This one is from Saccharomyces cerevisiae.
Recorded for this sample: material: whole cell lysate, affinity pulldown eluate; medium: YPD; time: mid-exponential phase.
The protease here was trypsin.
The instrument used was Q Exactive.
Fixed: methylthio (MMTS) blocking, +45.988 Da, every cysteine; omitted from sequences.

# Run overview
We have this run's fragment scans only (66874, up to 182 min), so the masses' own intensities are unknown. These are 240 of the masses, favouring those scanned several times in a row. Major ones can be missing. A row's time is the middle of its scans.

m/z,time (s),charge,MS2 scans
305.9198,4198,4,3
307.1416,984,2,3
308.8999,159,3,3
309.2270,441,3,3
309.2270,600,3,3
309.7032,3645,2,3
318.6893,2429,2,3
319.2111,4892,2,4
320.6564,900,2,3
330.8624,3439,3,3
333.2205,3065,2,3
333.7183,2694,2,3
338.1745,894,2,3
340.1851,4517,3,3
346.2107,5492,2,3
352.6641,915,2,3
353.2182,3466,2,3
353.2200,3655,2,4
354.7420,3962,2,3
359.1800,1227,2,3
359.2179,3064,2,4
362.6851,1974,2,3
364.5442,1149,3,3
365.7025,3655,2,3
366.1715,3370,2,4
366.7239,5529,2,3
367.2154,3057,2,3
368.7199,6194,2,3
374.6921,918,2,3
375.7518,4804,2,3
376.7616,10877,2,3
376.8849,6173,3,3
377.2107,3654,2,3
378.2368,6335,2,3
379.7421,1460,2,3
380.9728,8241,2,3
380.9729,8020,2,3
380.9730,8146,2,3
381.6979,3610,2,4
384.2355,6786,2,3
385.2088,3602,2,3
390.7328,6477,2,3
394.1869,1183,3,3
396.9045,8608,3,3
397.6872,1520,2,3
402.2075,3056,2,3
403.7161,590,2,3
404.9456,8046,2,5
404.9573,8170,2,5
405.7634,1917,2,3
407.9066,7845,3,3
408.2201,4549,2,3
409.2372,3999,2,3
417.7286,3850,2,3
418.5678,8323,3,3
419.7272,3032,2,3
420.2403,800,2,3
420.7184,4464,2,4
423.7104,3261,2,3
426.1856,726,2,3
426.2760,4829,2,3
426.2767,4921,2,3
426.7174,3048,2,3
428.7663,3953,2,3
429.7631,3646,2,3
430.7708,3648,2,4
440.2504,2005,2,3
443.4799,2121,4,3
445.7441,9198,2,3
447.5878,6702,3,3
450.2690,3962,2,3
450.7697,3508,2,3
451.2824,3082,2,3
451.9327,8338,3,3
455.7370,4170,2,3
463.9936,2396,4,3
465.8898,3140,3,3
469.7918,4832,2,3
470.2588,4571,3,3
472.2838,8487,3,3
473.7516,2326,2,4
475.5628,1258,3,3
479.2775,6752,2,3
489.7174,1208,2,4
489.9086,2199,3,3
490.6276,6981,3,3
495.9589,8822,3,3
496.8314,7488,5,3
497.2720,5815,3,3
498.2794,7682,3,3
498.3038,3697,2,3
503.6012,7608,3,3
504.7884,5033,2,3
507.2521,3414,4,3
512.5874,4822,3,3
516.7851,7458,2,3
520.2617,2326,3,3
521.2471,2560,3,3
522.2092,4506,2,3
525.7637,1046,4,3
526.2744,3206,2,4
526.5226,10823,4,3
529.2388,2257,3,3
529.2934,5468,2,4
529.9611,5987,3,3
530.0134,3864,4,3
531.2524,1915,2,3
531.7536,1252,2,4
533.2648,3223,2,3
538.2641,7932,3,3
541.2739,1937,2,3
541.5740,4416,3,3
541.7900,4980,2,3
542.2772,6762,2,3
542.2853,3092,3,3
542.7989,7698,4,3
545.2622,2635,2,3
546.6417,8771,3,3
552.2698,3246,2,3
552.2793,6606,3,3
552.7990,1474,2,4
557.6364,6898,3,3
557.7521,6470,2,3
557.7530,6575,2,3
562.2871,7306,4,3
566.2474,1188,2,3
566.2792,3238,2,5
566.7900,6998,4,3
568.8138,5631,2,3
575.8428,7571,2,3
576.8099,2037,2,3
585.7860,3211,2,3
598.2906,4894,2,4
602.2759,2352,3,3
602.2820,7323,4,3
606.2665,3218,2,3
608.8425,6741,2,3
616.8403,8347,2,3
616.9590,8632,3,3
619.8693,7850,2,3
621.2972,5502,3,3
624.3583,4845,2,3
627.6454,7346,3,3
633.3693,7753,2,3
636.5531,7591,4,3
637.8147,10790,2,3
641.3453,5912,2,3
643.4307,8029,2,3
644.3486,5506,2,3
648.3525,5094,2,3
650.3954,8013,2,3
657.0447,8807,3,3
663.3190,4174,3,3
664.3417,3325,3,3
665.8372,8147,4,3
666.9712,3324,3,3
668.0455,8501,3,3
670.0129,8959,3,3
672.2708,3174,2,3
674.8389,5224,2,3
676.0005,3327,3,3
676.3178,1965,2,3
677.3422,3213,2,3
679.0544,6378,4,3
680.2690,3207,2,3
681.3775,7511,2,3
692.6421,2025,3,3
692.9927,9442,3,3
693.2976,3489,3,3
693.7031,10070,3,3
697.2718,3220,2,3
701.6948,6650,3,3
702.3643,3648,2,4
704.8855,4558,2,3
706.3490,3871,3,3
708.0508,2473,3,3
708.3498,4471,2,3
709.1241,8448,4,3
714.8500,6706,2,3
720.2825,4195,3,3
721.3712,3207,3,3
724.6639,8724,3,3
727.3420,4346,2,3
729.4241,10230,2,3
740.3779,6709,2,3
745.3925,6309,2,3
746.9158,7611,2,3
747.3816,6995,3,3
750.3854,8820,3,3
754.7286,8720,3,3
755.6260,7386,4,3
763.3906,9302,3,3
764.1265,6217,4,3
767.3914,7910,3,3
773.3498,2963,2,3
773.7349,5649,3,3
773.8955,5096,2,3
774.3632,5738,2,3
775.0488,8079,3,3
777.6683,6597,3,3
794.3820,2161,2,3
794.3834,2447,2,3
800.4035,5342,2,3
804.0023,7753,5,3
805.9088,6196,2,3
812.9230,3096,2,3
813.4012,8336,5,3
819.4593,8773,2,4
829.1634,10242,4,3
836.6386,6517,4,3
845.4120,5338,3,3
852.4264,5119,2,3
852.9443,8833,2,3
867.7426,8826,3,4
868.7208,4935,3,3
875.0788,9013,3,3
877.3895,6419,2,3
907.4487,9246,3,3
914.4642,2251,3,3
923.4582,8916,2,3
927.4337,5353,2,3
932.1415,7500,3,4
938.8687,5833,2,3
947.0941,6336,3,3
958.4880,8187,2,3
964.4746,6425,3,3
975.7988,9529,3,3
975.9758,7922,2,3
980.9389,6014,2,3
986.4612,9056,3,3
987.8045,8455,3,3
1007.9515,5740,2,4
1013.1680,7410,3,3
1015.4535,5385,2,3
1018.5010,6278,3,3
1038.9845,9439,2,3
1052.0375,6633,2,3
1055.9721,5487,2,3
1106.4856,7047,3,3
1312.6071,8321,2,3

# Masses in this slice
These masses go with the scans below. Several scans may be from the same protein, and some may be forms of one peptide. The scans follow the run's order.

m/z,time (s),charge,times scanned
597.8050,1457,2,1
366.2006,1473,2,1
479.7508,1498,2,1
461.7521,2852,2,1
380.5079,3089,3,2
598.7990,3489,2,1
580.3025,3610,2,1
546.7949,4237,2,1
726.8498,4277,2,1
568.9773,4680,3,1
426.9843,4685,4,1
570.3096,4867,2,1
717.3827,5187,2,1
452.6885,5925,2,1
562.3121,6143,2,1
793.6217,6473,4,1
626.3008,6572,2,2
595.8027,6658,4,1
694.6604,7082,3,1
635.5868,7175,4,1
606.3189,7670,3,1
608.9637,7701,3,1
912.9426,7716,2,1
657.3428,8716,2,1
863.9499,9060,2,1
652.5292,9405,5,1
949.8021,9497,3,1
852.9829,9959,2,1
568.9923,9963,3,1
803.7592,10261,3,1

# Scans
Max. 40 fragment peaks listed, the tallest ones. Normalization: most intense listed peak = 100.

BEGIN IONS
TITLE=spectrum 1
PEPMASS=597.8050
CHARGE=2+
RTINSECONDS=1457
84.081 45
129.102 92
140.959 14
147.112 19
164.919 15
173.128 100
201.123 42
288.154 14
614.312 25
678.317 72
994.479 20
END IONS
Peptide: SISTKPEAM(+15.99)SK
Certainty: 0.90
Source protein: S-methyl-5'-thioadenosine phosphorylase (MEU1, Q07938)
Labelled peaks: 84.08 [Imm-K-NH3]; 129.10 [y1-H2O]; 147.11 [y1]; 173.13 [a2]; 201.12 [b2]; 288.15 [b3]; 614.31 [y6-CH4SO]; 678.32 [y6]; 994.48 [y9]

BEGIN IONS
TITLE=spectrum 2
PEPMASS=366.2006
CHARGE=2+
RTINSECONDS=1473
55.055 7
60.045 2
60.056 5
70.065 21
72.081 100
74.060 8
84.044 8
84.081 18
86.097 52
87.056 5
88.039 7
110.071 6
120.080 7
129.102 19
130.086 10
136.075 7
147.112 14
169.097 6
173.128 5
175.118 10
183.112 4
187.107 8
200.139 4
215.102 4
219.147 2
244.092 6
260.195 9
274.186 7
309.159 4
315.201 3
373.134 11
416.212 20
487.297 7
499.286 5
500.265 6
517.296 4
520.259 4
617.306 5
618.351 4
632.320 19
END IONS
Peptide: VDAAVEK
Certainty: 0.85
Source protein: Eukaryotic translation initiation factor 4B (TIF3, P34167)
Labelled peaks: 72.08 [Imm-V]; 84.04 [Imm-E-H2O]; 84.08 [Imm-K-NH3]; 88.04 [Imm-D]; 129.10 [y1-H2O]; 130.09 [y1-NH3]; 147.11 [y1]; 187.11 [a2]; 215.10 [b2]; 499.29 [y5-H2O]; 500.27 [y5-NH3]; 517.30 [y5]; 632.32 [y6]

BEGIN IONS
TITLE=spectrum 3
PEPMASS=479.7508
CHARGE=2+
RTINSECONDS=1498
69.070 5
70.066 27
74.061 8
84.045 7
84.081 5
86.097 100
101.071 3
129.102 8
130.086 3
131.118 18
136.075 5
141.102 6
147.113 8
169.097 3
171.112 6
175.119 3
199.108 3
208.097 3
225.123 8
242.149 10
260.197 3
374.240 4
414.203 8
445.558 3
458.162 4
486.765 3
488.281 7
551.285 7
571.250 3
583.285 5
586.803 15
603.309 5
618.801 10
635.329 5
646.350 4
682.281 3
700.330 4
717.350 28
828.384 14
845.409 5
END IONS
Peptide: IQNDNNLK
Certainty: 0.99
Source protein: 26S proteasome regulatory subunit RPN5 (RPN5, Q12250)
Labelled peaks: 84.05 [Imm-Q-NH3]; 84.08 [Imm-K-NH3]; 86.10 [Imm-L/I]; 101.07 [Imm-Q]; 129.10 [y1-H2O]; 130.09 [y1-NH3]; 147.11 [y1]; 225.12 [b2-NH3]; 242.15 [b2]; 260.20 [y2]; 374.24 [y3]; 414.20 [y7-H2O++]; 458.16 [NDNN internal]; 488.28 [y4]; 603.31 [y5]; 682.28 [b6-NH3]; 700.33 [y6-NH3]; 717.35 [y6]; 828.38 [y7-NH3]; 845.41 [y7]

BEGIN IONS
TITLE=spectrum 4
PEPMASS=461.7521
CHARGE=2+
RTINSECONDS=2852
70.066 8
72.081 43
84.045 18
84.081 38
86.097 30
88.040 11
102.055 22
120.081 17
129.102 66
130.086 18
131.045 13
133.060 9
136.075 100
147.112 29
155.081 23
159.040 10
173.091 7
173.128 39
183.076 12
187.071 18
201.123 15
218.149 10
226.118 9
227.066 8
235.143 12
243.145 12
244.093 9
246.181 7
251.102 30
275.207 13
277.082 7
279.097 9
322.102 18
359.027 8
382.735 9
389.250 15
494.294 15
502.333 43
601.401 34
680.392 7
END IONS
Peptide: (+43.01)-DYVLNKK
Certainty: 0.85
Source protein: Fructose-bisphosphate aldolase (FBA1, P14540)
Labelled peaks: 72.08 [Imm-V]; 84.08 [Imm-K-NH3]; 86.10 [Imm-L/I]; 88.04 [Imm-D]; 129.10 [y1-H2O]; 130.09 [y1-NH3]; 131.05 [a1]; 136.08 [Imm-Y]; 147.11 [y1]; 159.04 [b1]; 243.15 [NK internal]; 275.21 [y2]; 322.10 [b2]; 382.74 [y6++]; 389.25 [y3]; 502.33 [y4]; 601.40 [y5]

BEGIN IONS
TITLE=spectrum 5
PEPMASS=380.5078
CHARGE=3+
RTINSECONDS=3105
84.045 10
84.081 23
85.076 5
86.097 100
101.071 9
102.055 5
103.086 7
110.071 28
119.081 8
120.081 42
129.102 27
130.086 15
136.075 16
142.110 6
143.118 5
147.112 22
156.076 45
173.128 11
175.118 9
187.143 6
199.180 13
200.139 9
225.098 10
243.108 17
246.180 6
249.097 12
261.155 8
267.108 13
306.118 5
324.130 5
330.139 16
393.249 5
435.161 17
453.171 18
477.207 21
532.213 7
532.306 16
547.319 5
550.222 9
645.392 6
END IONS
Peptide: EHGEPLFSSH
Certainty: 0.99
Source protein: Fructose-bisphosphate aldolase (FBA1, P14540)
Labelled peaks: 84.05 [Imm-E-H2O]; 86.10 [Imm-L/I]; 102.06 [a1]; 110.07 [Imm-H]; 120.08 [Imm-F]; 156.08 [y1]; 225.10 [y2-H2O]; 243.11 [y2]; 249.10 [b2-H2O]; 267.11 [b2]; 306.12 [b3-H2O]; 324.13 [b3]; 330.14 [y3]; 435.16 [b4-H2O]; 453.17 [b4]; 477.21 [y4]; 532.21 [b5-H2O]; 550.22 [b5]

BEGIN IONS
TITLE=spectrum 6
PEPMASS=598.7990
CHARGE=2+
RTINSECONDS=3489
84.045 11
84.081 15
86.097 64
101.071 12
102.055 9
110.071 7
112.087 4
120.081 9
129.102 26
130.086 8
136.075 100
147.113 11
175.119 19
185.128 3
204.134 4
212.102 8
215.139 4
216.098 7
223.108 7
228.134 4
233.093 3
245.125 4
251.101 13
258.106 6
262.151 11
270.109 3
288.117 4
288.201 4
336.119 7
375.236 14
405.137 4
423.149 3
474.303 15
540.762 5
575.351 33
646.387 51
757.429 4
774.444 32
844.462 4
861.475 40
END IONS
Peptide: GDYSQATVLSR
Certainty: 0.99
Source protein: 26S proteasome regulatory subunit RPN5 (RPN5, Q12250)
Labelled peaks: 84.05 [Imm-Q-NH3]; 86.10 [Imm-L/I]; 101.07 [Imm-Q]; 112.09 [Imm-R-NH3]; 136.08 [Imm-Y]; 175.12 [y1]; 216.10 [SQ internal]; 223.11 [YS-CO internal]; 233.09 [YS-H2O internal]; 245.13 [y2-NH3]; 251.10 [YS internal]; 262.15 [y2]; 336.12 [b3]; 375.24 [y3]; 405.14 [b4-H2O]; 423.15 [b4]; 474.30 [y4]; 575.35 [y5]; 646.39 [y6]; 774.44 [y7]; 861.48 [y8]

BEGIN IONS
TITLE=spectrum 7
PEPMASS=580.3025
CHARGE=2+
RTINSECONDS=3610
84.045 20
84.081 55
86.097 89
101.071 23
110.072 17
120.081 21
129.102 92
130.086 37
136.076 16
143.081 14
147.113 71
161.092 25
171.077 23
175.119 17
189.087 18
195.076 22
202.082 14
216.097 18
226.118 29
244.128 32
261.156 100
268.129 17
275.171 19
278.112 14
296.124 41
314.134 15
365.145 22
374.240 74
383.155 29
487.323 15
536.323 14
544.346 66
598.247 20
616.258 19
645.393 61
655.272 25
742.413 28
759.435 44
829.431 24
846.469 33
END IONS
Peptide: (-17.03)-QTTSNTGLLNK
Certainty: 0.99
Source protein: Ubiquitin carboxyl-terminal hydrolase RPN11 (RPN11, P43588)
Labelled peaks: 84.05 [a1]; 84.08 [Imm-K-NH3]; 86.10 [Imm-L/I]; 101.07 [Imm-Q]; 129.10 [y1-H2O]; 130.09 [y1-NH3]; 147.11 [y1]; 161.09 [TS-CO internal]; 171.08 [TS-H2O internal]; 189.09 [TS internal]; 195.08 [b2-H2O]; 202.08 [SN internal]; 216.10 [NT internal]; 244.13 [y2-NH3]; 261.16 [y2]; 296.12 [b3-H2O]; 314.13 [b3]; 374.24 [y3]; 383.16 [b4-H2O]; 487.32 [y4]; 544.35 [y5]; 598.25 [b6-H2O]; 616.26 [b6]; 645.39 [y6]; 655.27 [b7-H2O]; 742.41 [y7-NH3]; 759.44 [y7]; 846.47 [y8]

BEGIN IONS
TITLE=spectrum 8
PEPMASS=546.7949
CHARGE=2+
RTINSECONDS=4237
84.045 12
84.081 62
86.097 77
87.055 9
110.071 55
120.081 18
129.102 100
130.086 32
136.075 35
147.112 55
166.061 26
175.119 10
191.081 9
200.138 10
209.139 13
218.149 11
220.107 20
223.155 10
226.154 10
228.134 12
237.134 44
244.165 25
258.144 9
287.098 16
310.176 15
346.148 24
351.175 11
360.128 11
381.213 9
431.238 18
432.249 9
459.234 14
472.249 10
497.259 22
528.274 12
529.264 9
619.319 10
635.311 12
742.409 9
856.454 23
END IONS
Peptide: VHNLFTYAK
Certainty: 0.99
Source protein: Fructose-bisphosphate aldolase (FBA1, P14540)
Labelled peaks: 84.08 [Imm-K-NH3]; 86.10 [Imm-L/I]; 87.06 [Imm-N]; 110.07 [Imm-H]; 120.08 [Imm-F]; 129.10 [y1-H2O]; 130.09 [y1-NH3]; 136.08 [Imm-Y]; 147.11 [y1]; 200.14 [y2-H2O]; 209.14 [a2]; 218.15 [y2]; 228.13 [NL internal]; 237.13 [b2]; 351.18 [b3]; 381.21 [y3]; 497.26 [y8++]; 742.41 [y6]; 856.45 [y7]

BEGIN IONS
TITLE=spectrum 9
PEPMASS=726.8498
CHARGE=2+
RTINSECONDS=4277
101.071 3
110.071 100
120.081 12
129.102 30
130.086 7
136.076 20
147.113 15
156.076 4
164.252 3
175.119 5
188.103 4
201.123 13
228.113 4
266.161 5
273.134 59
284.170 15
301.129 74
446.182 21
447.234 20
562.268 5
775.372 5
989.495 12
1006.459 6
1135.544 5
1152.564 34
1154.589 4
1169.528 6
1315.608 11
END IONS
Peptide: HYYSLNIDYHK
Certainty: 0.99
Source protein: Ubiquitin carboxyl-terminal hydrolase RPN11 (RPN11, P43588)
Labelled peaks: 110.07 [Imm-H]; 129.10 [y1-H2O]; 130.09 [y1-NH3]; 136.08 [Imm-Y]; 147.11 [y1]; 201.12 [SL internal]; 266.16 [y2-H2O]; 273.13 [a2]; 284.17 [y2]; 301.13 [b2]; 446.18 [b3-H2O]; 447.23 [y3]; 989.50 [y8]; 1006.46 [b8]; 1135.54 [y9-NH3]; 1152.56 [y9]; 1169.53 [b9]

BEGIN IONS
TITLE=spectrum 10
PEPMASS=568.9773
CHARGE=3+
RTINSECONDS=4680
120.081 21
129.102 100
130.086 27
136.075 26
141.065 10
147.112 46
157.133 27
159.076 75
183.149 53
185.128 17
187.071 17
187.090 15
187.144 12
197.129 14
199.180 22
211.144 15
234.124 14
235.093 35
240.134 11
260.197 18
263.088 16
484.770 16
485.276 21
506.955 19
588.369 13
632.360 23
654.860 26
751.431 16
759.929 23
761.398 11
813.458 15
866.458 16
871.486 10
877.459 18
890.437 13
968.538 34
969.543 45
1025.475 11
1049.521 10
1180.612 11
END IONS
Peptide: DAPIKADKDYSQILK
Certainty: 0.99
Source protein: 26S proteasome regulatory subunit RPN5 (RPN5, Q12250)
Labelled peaks: 129.10 [y1-H2O]; 130.09 [y1-NH3]; 136.08 [Imm-Y]; 147.11 [y1]; 159.08 [a2]; 187.07 [b2]; 187.14 [y3++]; 260.20 [y2]; 506.96 [y13+++]; 588.37 [y5]; 654.86 [y11++]; 751.43 [y6]; 759.93 [y13++]; 866.46 [y7]; 1180.61 [y10]

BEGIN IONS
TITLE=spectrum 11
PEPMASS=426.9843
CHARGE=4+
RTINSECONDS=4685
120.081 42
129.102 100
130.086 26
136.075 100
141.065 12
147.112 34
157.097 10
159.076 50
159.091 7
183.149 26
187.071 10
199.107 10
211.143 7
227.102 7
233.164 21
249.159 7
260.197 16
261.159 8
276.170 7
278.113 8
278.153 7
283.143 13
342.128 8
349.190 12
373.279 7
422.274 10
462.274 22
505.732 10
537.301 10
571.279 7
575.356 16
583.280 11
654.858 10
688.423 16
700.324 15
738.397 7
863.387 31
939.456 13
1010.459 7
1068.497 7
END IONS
The same neutral mass as scan 10, in a different charge state and at about the same time. Shared peaks include scan 10's b2, y1, y2 and y11++.
Peptide: DAPIKADKDYSQILK
Certainty: 0.90
Source protein: 26S proteasome regulatory subunit RPN5 (RPN5, Q12250)
Labelled peaks: 129.10 [y1-H2O]; 130.09 [y1-NH3]; 136.08 [Imm-Y]; 147.11 [y1]; 159.08 [a2]; 187.07 [b2]; 260.20 [y2]; 373.28 [y3]; 654.86 [y11++]

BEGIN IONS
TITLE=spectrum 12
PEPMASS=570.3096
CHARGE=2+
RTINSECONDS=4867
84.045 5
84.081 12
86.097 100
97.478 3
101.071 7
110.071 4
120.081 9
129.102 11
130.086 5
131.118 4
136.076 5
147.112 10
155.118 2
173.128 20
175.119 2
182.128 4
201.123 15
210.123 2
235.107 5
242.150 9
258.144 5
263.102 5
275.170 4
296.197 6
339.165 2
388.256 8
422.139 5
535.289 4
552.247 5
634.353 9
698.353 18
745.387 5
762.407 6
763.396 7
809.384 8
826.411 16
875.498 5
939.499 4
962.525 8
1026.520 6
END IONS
Peptide: LSIQYM(+15.99)IQK
Certainty: 0.99
Source protein: 26S proteasome regulatory subunit RPN5 (RPN5, Q12250)
Labelled peaks: 84.05 [Imm-Q-NH3]; 84.08 [Imm-K-NH3]; 86.10 [Imm-L/I]; 101.07 [Imm-Q]; 129.10 [y1-H2O]; 130.09 [y1-NH3]; 136.08 [Imm-Y]; 147.11 [y1]; 173.13 [a2]; 201.12 [b2]; 242.15 [IQ internal]; 258.14 [y2-NH3]; 275.17 [y2]; 296.20 [b3-H2O]; 388.26 [y3]; 535.29 [y4]; 552.25 [IQYM(+15.99) internal]; 634.35 [y5-CH4SO]; 698.35 [y5]; 762.41 [y6-CH4SO]; 809.38 [y6-NH3]; 826.41 [y6]; 875.50 [y7-CH4SO]; 939.50 [y7]; 962.53 [y8-CH4SO]; 1026.52 [y8]

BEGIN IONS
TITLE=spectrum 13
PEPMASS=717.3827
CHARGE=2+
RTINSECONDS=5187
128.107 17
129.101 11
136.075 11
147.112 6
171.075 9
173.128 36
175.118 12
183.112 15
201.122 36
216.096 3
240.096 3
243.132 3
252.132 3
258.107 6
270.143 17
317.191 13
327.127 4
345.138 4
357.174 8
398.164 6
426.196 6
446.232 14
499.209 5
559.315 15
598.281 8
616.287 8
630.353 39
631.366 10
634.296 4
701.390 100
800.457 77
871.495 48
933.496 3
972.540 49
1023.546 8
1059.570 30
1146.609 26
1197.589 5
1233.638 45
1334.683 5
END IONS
Peptide: VTSSSTAVAALEAAR
Certainty: 0.99
Source protein: Fructose-bisphosphate aldolase (FBA1, P14540)
Labelled peaks: 173.13 [a2]; 175.12 [y1]; 183.11 [b2-H2O]; 201.12 [b2]; 243.13 [LE internal]; 270.14 [b3-H2O]; 317.19 [y3]; 357.17 [b4-H2O]; 446.23 [y4]; 559.32 [y5]; 616.29 [b7-H2O]; 630.35 [y6]; 634.30 [b7]; 701.39 [y7]; 800.46 [y8]; 871.50 [y9]; 972.54 [y10]; 1059.57 [y11]; 1146.61 [y12]; 1233.64 [y13]; 1334.68 [y14]

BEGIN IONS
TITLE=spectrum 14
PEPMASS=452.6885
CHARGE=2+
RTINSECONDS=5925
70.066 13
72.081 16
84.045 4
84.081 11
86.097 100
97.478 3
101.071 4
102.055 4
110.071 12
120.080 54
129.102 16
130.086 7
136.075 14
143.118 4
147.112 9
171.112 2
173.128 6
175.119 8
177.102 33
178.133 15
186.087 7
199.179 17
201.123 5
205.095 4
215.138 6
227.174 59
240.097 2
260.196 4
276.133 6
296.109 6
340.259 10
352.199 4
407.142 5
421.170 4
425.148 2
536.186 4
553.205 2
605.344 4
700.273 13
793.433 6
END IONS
Peptide: GFFQECK
Certainty: 0.99
Source protein: Actin-related protein 4 (ARP4, P80428)
Labelled peaks: 84.05 [Imm-E-H2O]; 84.08 [Imm-K-NH3]; 101.07 [Imm-Q]; 102.06 [Imm-E]; 120.08 [Imm-F]; 129.10 [y1-H2O]; 130.09 [y1-NH3]; 147.11 [y1]; 177.10 [a2]; 205.10 [b2]; 296.11 [y2]; 407.14 [y3-H2O]; 425.15 [y3]; 553.21 [y4]; 700.27 [y5]

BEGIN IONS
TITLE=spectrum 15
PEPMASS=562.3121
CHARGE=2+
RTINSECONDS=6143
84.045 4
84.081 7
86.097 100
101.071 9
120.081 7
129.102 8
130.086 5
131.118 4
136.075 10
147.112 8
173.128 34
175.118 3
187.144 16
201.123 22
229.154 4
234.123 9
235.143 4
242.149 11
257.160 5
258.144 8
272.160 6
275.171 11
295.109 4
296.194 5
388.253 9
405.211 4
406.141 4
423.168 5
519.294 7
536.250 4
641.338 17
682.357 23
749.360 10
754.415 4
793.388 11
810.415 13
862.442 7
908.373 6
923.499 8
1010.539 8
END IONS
Against scan 12, the neutral mass is about 16.00 Da lighter. Shared peaks include scan 12's b2, y1, y2 and y3. Shifted by that mass: that scan's y4 to 519.29, y5 to 682.36, y6 to 810.42, y7 to 923.50, y8 to 1010.54.
Peptide: LSIQYMIQK
Certainty: 0.99
Source protein: 26S proteasome regulatory subunit RPN5 (RPN5, Q12250)
Labelled peaks: 84.05 [Imm-Q-NH3]; 84.08 [Imm-K-NH3]; 86.10 [Imm-L/I]; 101.07 [Imm-Q]; 129.10 [y1-H2O]; 130.09 [y1-NH3]; 136.08 [Imm-Y]; 147.11 [y1]; 173.13 [a2]; 201.12 [b2]; 242.15 [IQ internal]; 257.16 [y2-H2O]; 258.14 [y2-NH3]; 275.17 [y2]; 295.11 [YM internal]; 296.19 [b3-H2O]; 388.25 [y3]; 405.21 [IQY internal]; 423.17 [QYM internal]; 519.29 [y4]; 536.25 [IQYM internal]; 682.36 [y5]; 793.39 [y6-NH3]; 810.42 [y6]; 923.50 [y7]; 1010.54 [y8]

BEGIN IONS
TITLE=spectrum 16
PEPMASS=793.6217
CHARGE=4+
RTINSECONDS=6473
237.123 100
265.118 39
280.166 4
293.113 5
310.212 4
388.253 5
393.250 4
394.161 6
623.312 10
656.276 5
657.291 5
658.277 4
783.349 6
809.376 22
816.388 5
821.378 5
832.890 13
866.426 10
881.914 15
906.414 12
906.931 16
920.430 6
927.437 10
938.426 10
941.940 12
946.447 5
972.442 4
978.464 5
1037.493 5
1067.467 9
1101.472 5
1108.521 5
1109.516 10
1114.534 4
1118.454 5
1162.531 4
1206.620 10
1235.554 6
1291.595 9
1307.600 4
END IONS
Peptide: TYEPVLNEDDLAFGGEANKHHW(+15.99)EDLQK
Certainty: 0.35
Source protein: 26S proteasome regulatory subunit RPN5 (RPN5, Q12250), if the peptide is right
Labelled peaks: 237.12 [a2]; 265.12 [b2]; 293.11 [YE internal]; 310.21 [PVL internal]; 388.25 [y3]; 394.16 [b3]; 816.39 [y6-H2O]; 832.89 [y14++]; 906.41 [y15++]; 941.94 [y16++]; 946.45 [b8]; 1108.52 [y8]; 1291.60 [y22++]

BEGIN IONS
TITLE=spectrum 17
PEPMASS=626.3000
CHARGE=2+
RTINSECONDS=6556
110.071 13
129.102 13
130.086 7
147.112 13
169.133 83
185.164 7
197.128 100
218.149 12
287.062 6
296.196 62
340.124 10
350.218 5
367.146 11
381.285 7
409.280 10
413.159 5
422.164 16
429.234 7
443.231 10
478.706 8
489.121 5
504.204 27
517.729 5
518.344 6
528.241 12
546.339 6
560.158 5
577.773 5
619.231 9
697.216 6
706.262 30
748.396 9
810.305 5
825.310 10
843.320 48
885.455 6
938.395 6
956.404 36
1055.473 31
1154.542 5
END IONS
Peptide: PVVLHSDHCAK
Certainty: 0.99
Source protein: Fructose-bisphosphate aldolase (FBA1, P14540)
Labelled peaks: 110.07 [Imm-H]; 129.10 [y1-H2O]; 130.09 [y1-NH3]; 147.11 [y1]; 169.13 [a2]; 197.13 [b2]; 218.15 [y2]; 287.06 [HC internal]; 296.20 [b3]; 340.12 [HSD internal]; 350.22 [VLH internal]; 367.15 [y3]; 381.29 [a4]; 409.28 [b4]; 413.16 [y7-H2O++]; 422.16 [y7++]; 443.23 [b8++]; 478.71 [y8++]; 489.12 [SDHC internal]; 504.20 [y4]; 517.73 [b9++]; 518.34 [a5]; 528.24 [y9++]; 546.34 [b5]; 577.77 [y10++]; 619.23 [y5]; 706.26 [y6]; 748.40 [b7]; 825.31 [y7-H2O]; 843.32 [y7]; 885.46 [b8]; 938.40 [y8-H2O]; 956.40 [y8]; 1055.47 [y9]; 1154.54 [y10]

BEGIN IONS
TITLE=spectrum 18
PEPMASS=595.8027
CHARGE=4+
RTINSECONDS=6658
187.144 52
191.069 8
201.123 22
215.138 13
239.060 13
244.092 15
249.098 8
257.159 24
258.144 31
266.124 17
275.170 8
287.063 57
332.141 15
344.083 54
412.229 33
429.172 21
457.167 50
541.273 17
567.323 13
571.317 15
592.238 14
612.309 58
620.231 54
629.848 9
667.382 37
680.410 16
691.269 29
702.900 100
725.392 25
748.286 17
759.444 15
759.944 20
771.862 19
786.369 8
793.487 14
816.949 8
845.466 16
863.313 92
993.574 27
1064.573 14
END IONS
Peptide: CHGLYAGDIALRPEILAEHQK
Certainty: 0.99
Source protein: Fructose-bisphosphate aldolase (FBA1, P14540)
Labelled peaks: 244.09 [AGD internal]; 257.16 [y2-H2O]; 258.14 [y2-NH3]; 266.12 [HQ internal]; 275.17 [y2]; 287.06 [b2]; 344.08 [b3]; 412.23 [y3]; 429.17 [a4]; 457.17 [b4]; 541.27 [y4]; 592.24 [a5]; 612.31 [y5]; 620.23 [b5]; 667.38 [y11++]; 691.27 [b6]; 702.90 [y12++]; 725.39 [y6]; 748.29 [b7]; 759.44 [y13++]; 759.94 [y13++ iso1]; 771.86 [b14++]; 816.95 [y14++]; 845.47 [y15++]; 863.31 [b8]; 1064.57 [y9]

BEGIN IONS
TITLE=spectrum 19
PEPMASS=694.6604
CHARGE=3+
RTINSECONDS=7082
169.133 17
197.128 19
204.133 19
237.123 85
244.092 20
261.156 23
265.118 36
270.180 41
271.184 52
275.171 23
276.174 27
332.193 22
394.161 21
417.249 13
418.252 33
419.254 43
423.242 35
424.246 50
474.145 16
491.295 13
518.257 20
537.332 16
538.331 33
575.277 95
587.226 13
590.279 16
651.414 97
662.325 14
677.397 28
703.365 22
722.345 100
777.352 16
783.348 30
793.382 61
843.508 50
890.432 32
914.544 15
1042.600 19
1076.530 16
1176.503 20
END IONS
Peptide: TYEPVLNEDDLAFGGEANK
Certainty: 0.99
Source protein: 26S proteasome regulatory subunit RPN5 (RPN5, Q12250)
Labelled peaks: 237.12 [a2]; 244.09 [GGE internal]; 261.16 [y2]; 265.12 [b2]; 332.19 [y3]; 394.16 [b3]; 474.15 [NEDD internal]; 518.26 [y5]; 575.28 [y6]; 590.28 [b5]; 703.37 [b6]; 722.35 [y7]; 793.38 [y8]; 1176.50 [b10]

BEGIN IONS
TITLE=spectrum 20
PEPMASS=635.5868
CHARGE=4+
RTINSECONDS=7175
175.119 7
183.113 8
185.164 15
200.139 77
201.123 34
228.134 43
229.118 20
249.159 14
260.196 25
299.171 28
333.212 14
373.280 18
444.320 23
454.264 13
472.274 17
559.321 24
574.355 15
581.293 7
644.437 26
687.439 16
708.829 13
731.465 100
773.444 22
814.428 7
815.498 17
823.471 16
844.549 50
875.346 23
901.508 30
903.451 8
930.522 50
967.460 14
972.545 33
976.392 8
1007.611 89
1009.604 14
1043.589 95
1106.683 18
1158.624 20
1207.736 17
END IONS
Peptide: VGSADTGRDDTKETVYISSIALLK
Certainty: 0.90
Source protein: Ubiquitin carboxyl-terminal hydrolase RPN11 (RPN11, P43588)
Labelled peaks: 260.20 [y2]; 373.28 [y3]; 444.32 [y4]; 644.44 [y6]; 731.47 [y7]; 844.55 [y8]; 1007.61 [y9]; 1106.68 [y10]; 1207.74 [y11]

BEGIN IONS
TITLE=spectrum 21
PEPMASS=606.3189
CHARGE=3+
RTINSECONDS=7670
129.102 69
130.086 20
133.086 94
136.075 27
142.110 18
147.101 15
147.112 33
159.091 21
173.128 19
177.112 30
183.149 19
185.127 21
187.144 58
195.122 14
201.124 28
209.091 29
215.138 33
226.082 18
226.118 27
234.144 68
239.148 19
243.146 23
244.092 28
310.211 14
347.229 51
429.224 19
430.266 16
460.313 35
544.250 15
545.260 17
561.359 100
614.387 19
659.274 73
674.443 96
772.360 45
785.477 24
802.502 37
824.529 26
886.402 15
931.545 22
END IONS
Peptide: NKWDDLNEQLTLLSK
Certainty: 0.99
Source protein: 26S proteasome regulatory subunit RPN5 (RPN5, Q12250)
Labelled peaks: 129.10 [y1-H2O]; 130.09 [y1-NH3]; 147.11 [y1]; 159.09 [Imm-W]; 173.13 [LS-CO internal]; 187.14 [LT-CO internal]; 201.12 [LS internal]; 215.14 [LT internal]; 226.08 [NE-H2O internal]; 226.12 [b2-NH3]; 234.14 [y2]; 243.15 [b2]; 244.09 [NE internal]; 347.23 [y3]; 429.22 [b3]; 460.31 [y4]; 544.25 [b4]; 561.36 [y5]; 659.27 [b5]; 674.44 [y6]; 772.36 [b6]; 785.48 [y7-NH3]; 802.50 [y7]; 886.40 [b7]; 931.55 [y8]

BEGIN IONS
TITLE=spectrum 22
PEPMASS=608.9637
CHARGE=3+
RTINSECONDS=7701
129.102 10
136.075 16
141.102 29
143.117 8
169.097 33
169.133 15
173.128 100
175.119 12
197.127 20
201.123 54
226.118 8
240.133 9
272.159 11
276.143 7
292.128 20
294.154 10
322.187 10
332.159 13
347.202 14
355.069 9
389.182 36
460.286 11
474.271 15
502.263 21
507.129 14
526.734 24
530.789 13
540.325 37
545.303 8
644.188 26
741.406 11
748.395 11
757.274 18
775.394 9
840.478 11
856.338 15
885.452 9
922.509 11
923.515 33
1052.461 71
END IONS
Peptide: SIAPAYGIPVVLHSDHC
Certainty: 0.90
Source protein: Fructose-bisphosphate aldolase (FBA1, P14540)
Labelled peaks: 136.08 [Imm-Y]; 141.10 [AP-CO internal]; 169.10 [AP internal]; 169.13 [PV-CO internal]; 173.13 [a2]; 197.13 [PV internal]; 201.12 [b2]; 240.13 [APA internal]; 272.16 [b3]; 292.13 [AYG internal]; 332.16 [PAY internal]; 389.18 [PAYG internal]; 502.26 [PAYGI internal]; 507.13 [y4]; 526.73 [y9++]; 644.19 [y5]; 757.27 [y6]; 856.34 [y7]; 1052.46 [y9]

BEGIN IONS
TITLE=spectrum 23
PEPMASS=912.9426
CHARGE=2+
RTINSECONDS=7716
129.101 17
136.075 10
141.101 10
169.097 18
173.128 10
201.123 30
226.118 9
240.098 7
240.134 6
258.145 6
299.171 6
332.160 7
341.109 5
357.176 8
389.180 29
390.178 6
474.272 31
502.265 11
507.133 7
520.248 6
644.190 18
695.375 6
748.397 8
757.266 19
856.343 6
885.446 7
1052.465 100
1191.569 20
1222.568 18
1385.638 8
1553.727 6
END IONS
Same neutral mass as scan 22, in a different charge state and at about the same time. The peaks in common include scan 22's b2, y4, y5, y6, y7 and y9.
Peptide: SIAPAYGIPVVLHSDHC
Certainty: 0.99
Source protein: Fructose-bisphosphate aldolase (FBA1, P14540)
Labelled peaks: 136.08 [Imm-Y]; 141.10 [AP-CO internal]; 169.10 [AP internal]; 173.13 [a2]; 201.12 [b2]; 240.13 [APA internal]; 332.16 [PAY internal]; 389.18 [PAYG internal]; 502.27 [PAYGI internal]; 507.13 [y4]; 644.19 [y5]; 757.27 [y6]; 856.34 [y7]; 1052.47 [y9]; 1222.57 [y11]; 1385.64 [y12]; 1553.73 [y14]

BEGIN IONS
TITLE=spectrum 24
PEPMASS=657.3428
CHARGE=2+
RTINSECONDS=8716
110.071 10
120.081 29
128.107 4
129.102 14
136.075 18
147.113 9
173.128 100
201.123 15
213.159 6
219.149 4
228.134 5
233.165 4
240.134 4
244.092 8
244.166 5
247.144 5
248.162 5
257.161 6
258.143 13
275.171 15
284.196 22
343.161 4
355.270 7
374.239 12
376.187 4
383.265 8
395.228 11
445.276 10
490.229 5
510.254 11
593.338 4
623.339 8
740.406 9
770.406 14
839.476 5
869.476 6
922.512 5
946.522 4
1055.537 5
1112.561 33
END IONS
Peptide: YGFAEELFLPK
Certainty: 0.80
Source protein: Actin-related protein 4 (ARP4, P80428), if the peptide is right
Labelled peaks: 120.08 [Imm-F]; 129.10 [y1-H2O]; 136.08 [Imm-Y]; 147.11 [y1]; 244.17 [y2]; 946.52 [y8]

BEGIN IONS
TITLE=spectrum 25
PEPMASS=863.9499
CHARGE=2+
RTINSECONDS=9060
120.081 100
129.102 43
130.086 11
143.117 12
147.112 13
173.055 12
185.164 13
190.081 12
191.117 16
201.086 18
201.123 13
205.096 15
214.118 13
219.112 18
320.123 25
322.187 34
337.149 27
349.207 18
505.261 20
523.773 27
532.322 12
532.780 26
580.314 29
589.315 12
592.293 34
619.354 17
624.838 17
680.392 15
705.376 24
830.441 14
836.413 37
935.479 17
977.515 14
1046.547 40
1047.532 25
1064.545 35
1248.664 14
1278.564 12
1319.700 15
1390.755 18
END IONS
Peptide: ALHPISPNFSIAAAFGN
Certainty: 0.99
Source protein: Fructose-bisphosphate aldolase (FBA1, P14540)
Labelled peaks: 120.08 [Imm-F]; 173.06 [y2-NH3]; 190.08 [y2]; 191.12 [AF-CO internal]; 201.12 [IS internal]; 205.10 [FG internal]; 214.12 [AAA internal]; 219.11 [AF internal]; 320.12 [y3-NH3]; 322.19 [b3]; 337.15 [y3]; 523.77 [b10-H2O++]; 532.32 [b5]; 532.78 [b10++]; 580.31 [b11-H2O++]; 589.32 [b11++]; 619.35 [b6]; 624.84 [b12++]; 830.44 [b8]; 977.52 [b9]; 1046.55 [b10-H2O]; 1047.53 [b10-NH3]; 1064.55 [b10]; 1248.66 [b12]; 1319.70 [b13]; 1390.76 [b14]

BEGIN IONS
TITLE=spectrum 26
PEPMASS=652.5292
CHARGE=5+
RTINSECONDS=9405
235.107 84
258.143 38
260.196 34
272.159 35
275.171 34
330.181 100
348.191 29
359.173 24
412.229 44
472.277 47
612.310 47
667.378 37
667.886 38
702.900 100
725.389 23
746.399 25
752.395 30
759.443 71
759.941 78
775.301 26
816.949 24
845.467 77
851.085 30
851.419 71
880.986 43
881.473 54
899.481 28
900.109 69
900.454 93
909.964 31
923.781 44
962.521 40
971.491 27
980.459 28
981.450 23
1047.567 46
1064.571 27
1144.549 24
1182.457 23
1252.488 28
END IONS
Against scan 18, this peptide measures about 878.43 Da heavier. Recurring here: scan 18's y5, y6, y9, y11++, y12++, y13++, y14++ and y15++.
Peptide: FSIAAAFGNCHGLYAGDIALRPEILAEHQK
Certainty: 0.99
Source protein: Fructose-bisphosphate aldolase (FBA1, P14540)
Labelled peaks: 235.11 [b2]; 258.14 [y2-NH3]; 272.16 [SIA internal]; 275.17 [y2]; 330.18 [b3-H2O]; 348.19 [b3]; 412.23 [y3]; 612.31 [y5]; 667.38 [y11++]; 702.90 [y12++]; 725.39 [y6]; 759.44 [y13++]; 759.94 [y13++ iso1]; 816.95 [y14++]; 845.47 [y15++]; 851.09 [y23+++]; 851.42 [y23+++ iso1]; 880.99 [y16++]; 900.11 [y24+++]; 923.78 [y25+++]; 962.52 [y17++]; 1047.57 [y19++]; 1064.57 [y9]

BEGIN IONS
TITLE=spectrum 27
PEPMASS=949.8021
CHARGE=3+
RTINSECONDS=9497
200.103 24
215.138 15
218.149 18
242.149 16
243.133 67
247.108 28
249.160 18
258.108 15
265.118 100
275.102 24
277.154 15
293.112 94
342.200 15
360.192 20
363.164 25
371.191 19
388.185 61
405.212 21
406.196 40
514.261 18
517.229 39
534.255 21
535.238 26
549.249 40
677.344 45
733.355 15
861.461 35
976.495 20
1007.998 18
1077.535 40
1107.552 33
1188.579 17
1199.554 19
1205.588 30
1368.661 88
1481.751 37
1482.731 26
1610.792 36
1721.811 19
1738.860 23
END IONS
Peptide: EYLEVAQYLQEIYQTDAIKSDEAK
Certainty: 0.99
Source protein: 26S proteasome regulatory subunit RPN5 (RPN5, Q12250)
Labelled peaks: 200.10 [AQ internal]; 215.14 [LE-CO internal]; 218.15 [y2]; 242.15 [LQ internal]; 243.13 [LE internal]; 249.16 [YL-CO internal]; 258.11 [QE internal]; 265.12 [a2]; 275.10 [b2-H2O]; 277.15 [YL internal]; 293.11 [b2]; 342.20 [LEV internal]; 363.16 [AQY internal]; 371.19 [LQE internal]; 388.19 [b3-H2O]; 405.21 [QYL internal]; 406.20 [b3]; 517.23 [b4-H2O]; 534.26 [YLQE internal]; 535.24 [b4]; 549.25 [y5]; 677.34 [y6]; 861.46 [y8]; 976.50 [y9]; 1008.00 [y17++]; 1077.54 [y10]; 1107.55 [y19++]; 1188.58 [y11-NH3]; 1205.59 [y11]; 1368.66 [y12]; 1481.75 [y13]; 1610.79 [y14]; 1721.81 [y15-NH3]; 1738.86 [y15]

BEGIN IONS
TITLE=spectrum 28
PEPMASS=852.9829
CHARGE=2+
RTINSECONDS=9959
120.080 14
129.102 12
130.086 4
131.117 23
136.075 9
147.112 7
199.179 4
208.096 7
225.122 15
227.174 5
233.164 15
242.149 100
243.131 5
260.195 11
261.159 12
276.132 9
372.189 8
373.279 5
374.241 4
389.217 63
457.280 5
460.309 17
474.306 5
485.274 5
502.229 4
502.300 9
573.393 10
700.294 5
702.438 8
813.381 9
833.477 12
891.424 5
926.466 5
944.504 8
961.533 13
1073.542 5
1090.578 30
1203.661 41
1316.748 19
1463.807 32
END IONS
Peptide: IQFILEQMELSILK
Certainty: 0.99
Source protein: 26S proteasome regulatory subunit RPN5 (RPN5, Q12250)
Labelled peaks: 120.08 [Imm-F]; 129.10 [y1-H2O]; 130.09 [y1-NH3]; 147.11 [y1]; 199.18 [IL-CO internal]; 225.12 [b2-NH3]; 227.17 [IL internal]; 233.16 [FI-CO internal]; 242.15 [b2]; 243.13 [LE internal]; 260.20 [y2]; 261.16 [FI internal]; 276.13 [QF internal]; 372.19 [b3-NH3]; 373.28 [y3]; 374.24 [FIL internal]; 389.22 [b3]; 460.31 [y4]; 474.31 [a4]; 485.27 [b4-NH3]; 502.23 [LEQM internal]; 502.30 [b4]; 573.39 [y5]; 702.44 [y6]; 833.48 [y7]; 944.50 [y8-NH3]; 961.53 [y8]; 1073.54 [y9-NH3]; 1090.58 [y9]; 1203.66 [y10]; 1316.75 [y11]; 1463.81 [y12]

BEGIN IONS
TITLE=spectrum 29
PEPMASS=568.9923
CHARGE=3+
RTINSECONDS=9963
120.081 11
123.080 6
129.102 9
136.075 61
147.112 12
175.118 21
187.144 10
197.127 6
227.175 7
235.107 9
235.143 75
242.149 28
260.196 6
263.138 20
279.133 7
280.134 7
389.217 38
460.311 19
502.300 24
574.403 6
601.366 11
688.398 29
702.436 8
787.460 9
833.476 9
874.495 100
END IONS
Same neutral mass as scan 28, in a different charge state and at about the same time. The peaks in common include scan 28's b2, b3, b4, y1, y2, y4, y6 and y7.
Peptide: IQFILEQMELSILK
Certainty: 0.99
Source protein: 26S proteasome regulatory subunit RPN5 (RPN5, Q12250)
Labelled peaks: 120.08 [Imm-F]; 129.10 [y1-H2O]; 147.11 [y1]; 187.14 [y3++]; 242.15 [b2]; 260.20 [y2]; 389.22 [b3]; 460.31 [y4]; 502.30 [b4]; 702.44 [y6]; 833.48 [y7]

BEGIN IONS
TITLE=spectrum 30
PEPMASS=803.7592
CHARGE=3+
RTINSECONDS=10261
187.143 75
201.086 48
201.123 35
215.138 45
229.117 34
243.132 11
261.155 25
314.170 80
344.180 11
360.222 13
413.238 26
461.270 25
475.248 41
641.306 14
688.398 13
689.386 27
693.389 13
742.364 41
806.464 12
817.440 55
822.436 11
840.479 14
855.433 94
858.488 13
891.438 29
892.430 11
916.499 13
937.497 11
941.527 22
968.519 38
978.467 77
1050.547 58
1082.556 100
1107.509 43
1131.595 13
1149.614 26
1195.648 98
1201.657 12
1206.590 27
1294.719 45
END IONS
Peptide: IDLTHLLEDVETNVENLSINK
Certainty: 0.90
Source protein: CCR4-associated factor 4 (CAF4, P36130)
Labelled peaks: 201.12 [a2]; 229.12 [b2]; 261.16 [y2]; 461.27 [y4]; 688.40 [y6]; 693.39 [b6]; 806.46 [b7]; 817.44 [y7]; 916.50 [y8]; 1050.55 [b9]; 1082.56 [y19-NH3++]; 1131.60 [y10]; 1149.61 [b10]

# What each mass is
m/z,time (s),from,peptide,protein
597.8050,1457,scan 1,SISTKPEAM(+15.99)SK,MEU1
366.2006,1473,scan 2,VDAAVEK,TIF3
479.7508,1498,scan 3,IQNDNNLK,RPN5
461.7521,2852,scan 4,(+43.01)-DYVLNKK,FBA1
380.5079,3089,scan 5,EHGEPLFSSH,FBA1
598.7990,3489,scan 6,GDYSQATVLSR,RPN5
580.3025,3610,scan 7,(-17.03)-QTTSNTGLLNK,RPN11
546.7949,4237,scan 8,VHNLFTYAK,FBA1
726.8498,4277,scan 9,HYYSLNIDYHK,RPN11
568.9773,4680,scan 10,DAPIKADKDYSQILK,RPN5
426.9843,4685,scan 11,DAPIKADKDYSQILK,RPN5
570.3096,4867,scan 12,LSIQYM(+15.99)IQK,RPN5
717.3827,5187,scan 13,VTSSSTAVAALEAAR,FBA1
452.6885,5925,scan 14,GFFQECK,ARP4
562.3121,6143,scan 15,LSIQYMIQK,RPN5
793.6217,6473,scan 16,TYEPVLNEDDLAFGGEANKHHW(+15.99)EDLQK (only a guess),"RPN5, if the peptide is right"
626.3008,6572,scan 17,PVVLHSDHCAK,FBA1
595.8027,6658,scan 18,CHGLYAGDIALRPEILAEHQK,FBA1
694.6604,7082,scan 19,TYEPVLNEDDLAFGGEANK,RPN5
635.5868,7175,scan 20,VGSADTGRDDTKETVYISSIALLK,RPN11
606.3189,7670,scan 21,NKWDDLNEQLTLLSK,RPN5
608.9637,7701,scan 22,SIAPAYGIPVVLHSDHC,FBA1
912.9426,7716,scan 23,SIAPAYGIPVVLHSDHC,FBA1
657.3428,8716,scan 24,YGFAEELFLPK (uncertain),"ARP4, if the peptide is right"
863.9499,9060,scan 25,ALHPISPNFSIAAAFGN,FBA1
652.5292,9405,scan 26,FSIAAAFGNCHGLYAGDIALRPEILAEHQK,FBA1
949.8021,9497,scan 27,EYLEVAQYLQEIYQTDAIKSDEAK,RPN5
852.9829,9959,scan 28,IQFILEQMELSILK,RPN5
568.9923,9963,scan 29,IQFILEQMELSILK,RPN5
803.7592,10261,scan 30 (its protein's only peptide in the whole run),IDLTHLLEDVETNVENLSINK,CAF4 (rests on one peptide)

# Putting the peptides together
- Scans 3, 6, 10, 11, 12, 15, 19, 21, 27, 28 and 29: 8 peptides of 26S proteasome regulatory subunit RPN5 (RPN5, Q12250). These scans cover residues 4-18, 70-84, 91-99, 177-201, 233-256, 284-291 and 317-335 of its 445 residues. Scan 16 may belong here too.
- Scans 4, 5, 8, 13, 17, 18, 22, 23, 25 and 26: 9 peptides of Fructose-bisphosphate aldolase (FBA1, P14540). These scans cover residues 19-27, 38-52, 96-114, 133-142, 209-246 and 302-308 of its 359 residues.
- Scans 7, 9 and 20: 3 peptides of Ubiquitin carboxyl-terminal hydrolase RPN11 (RPN11, P43588). These scans cover residues 13-36, 172-182 and 195-205 of its 306 residues.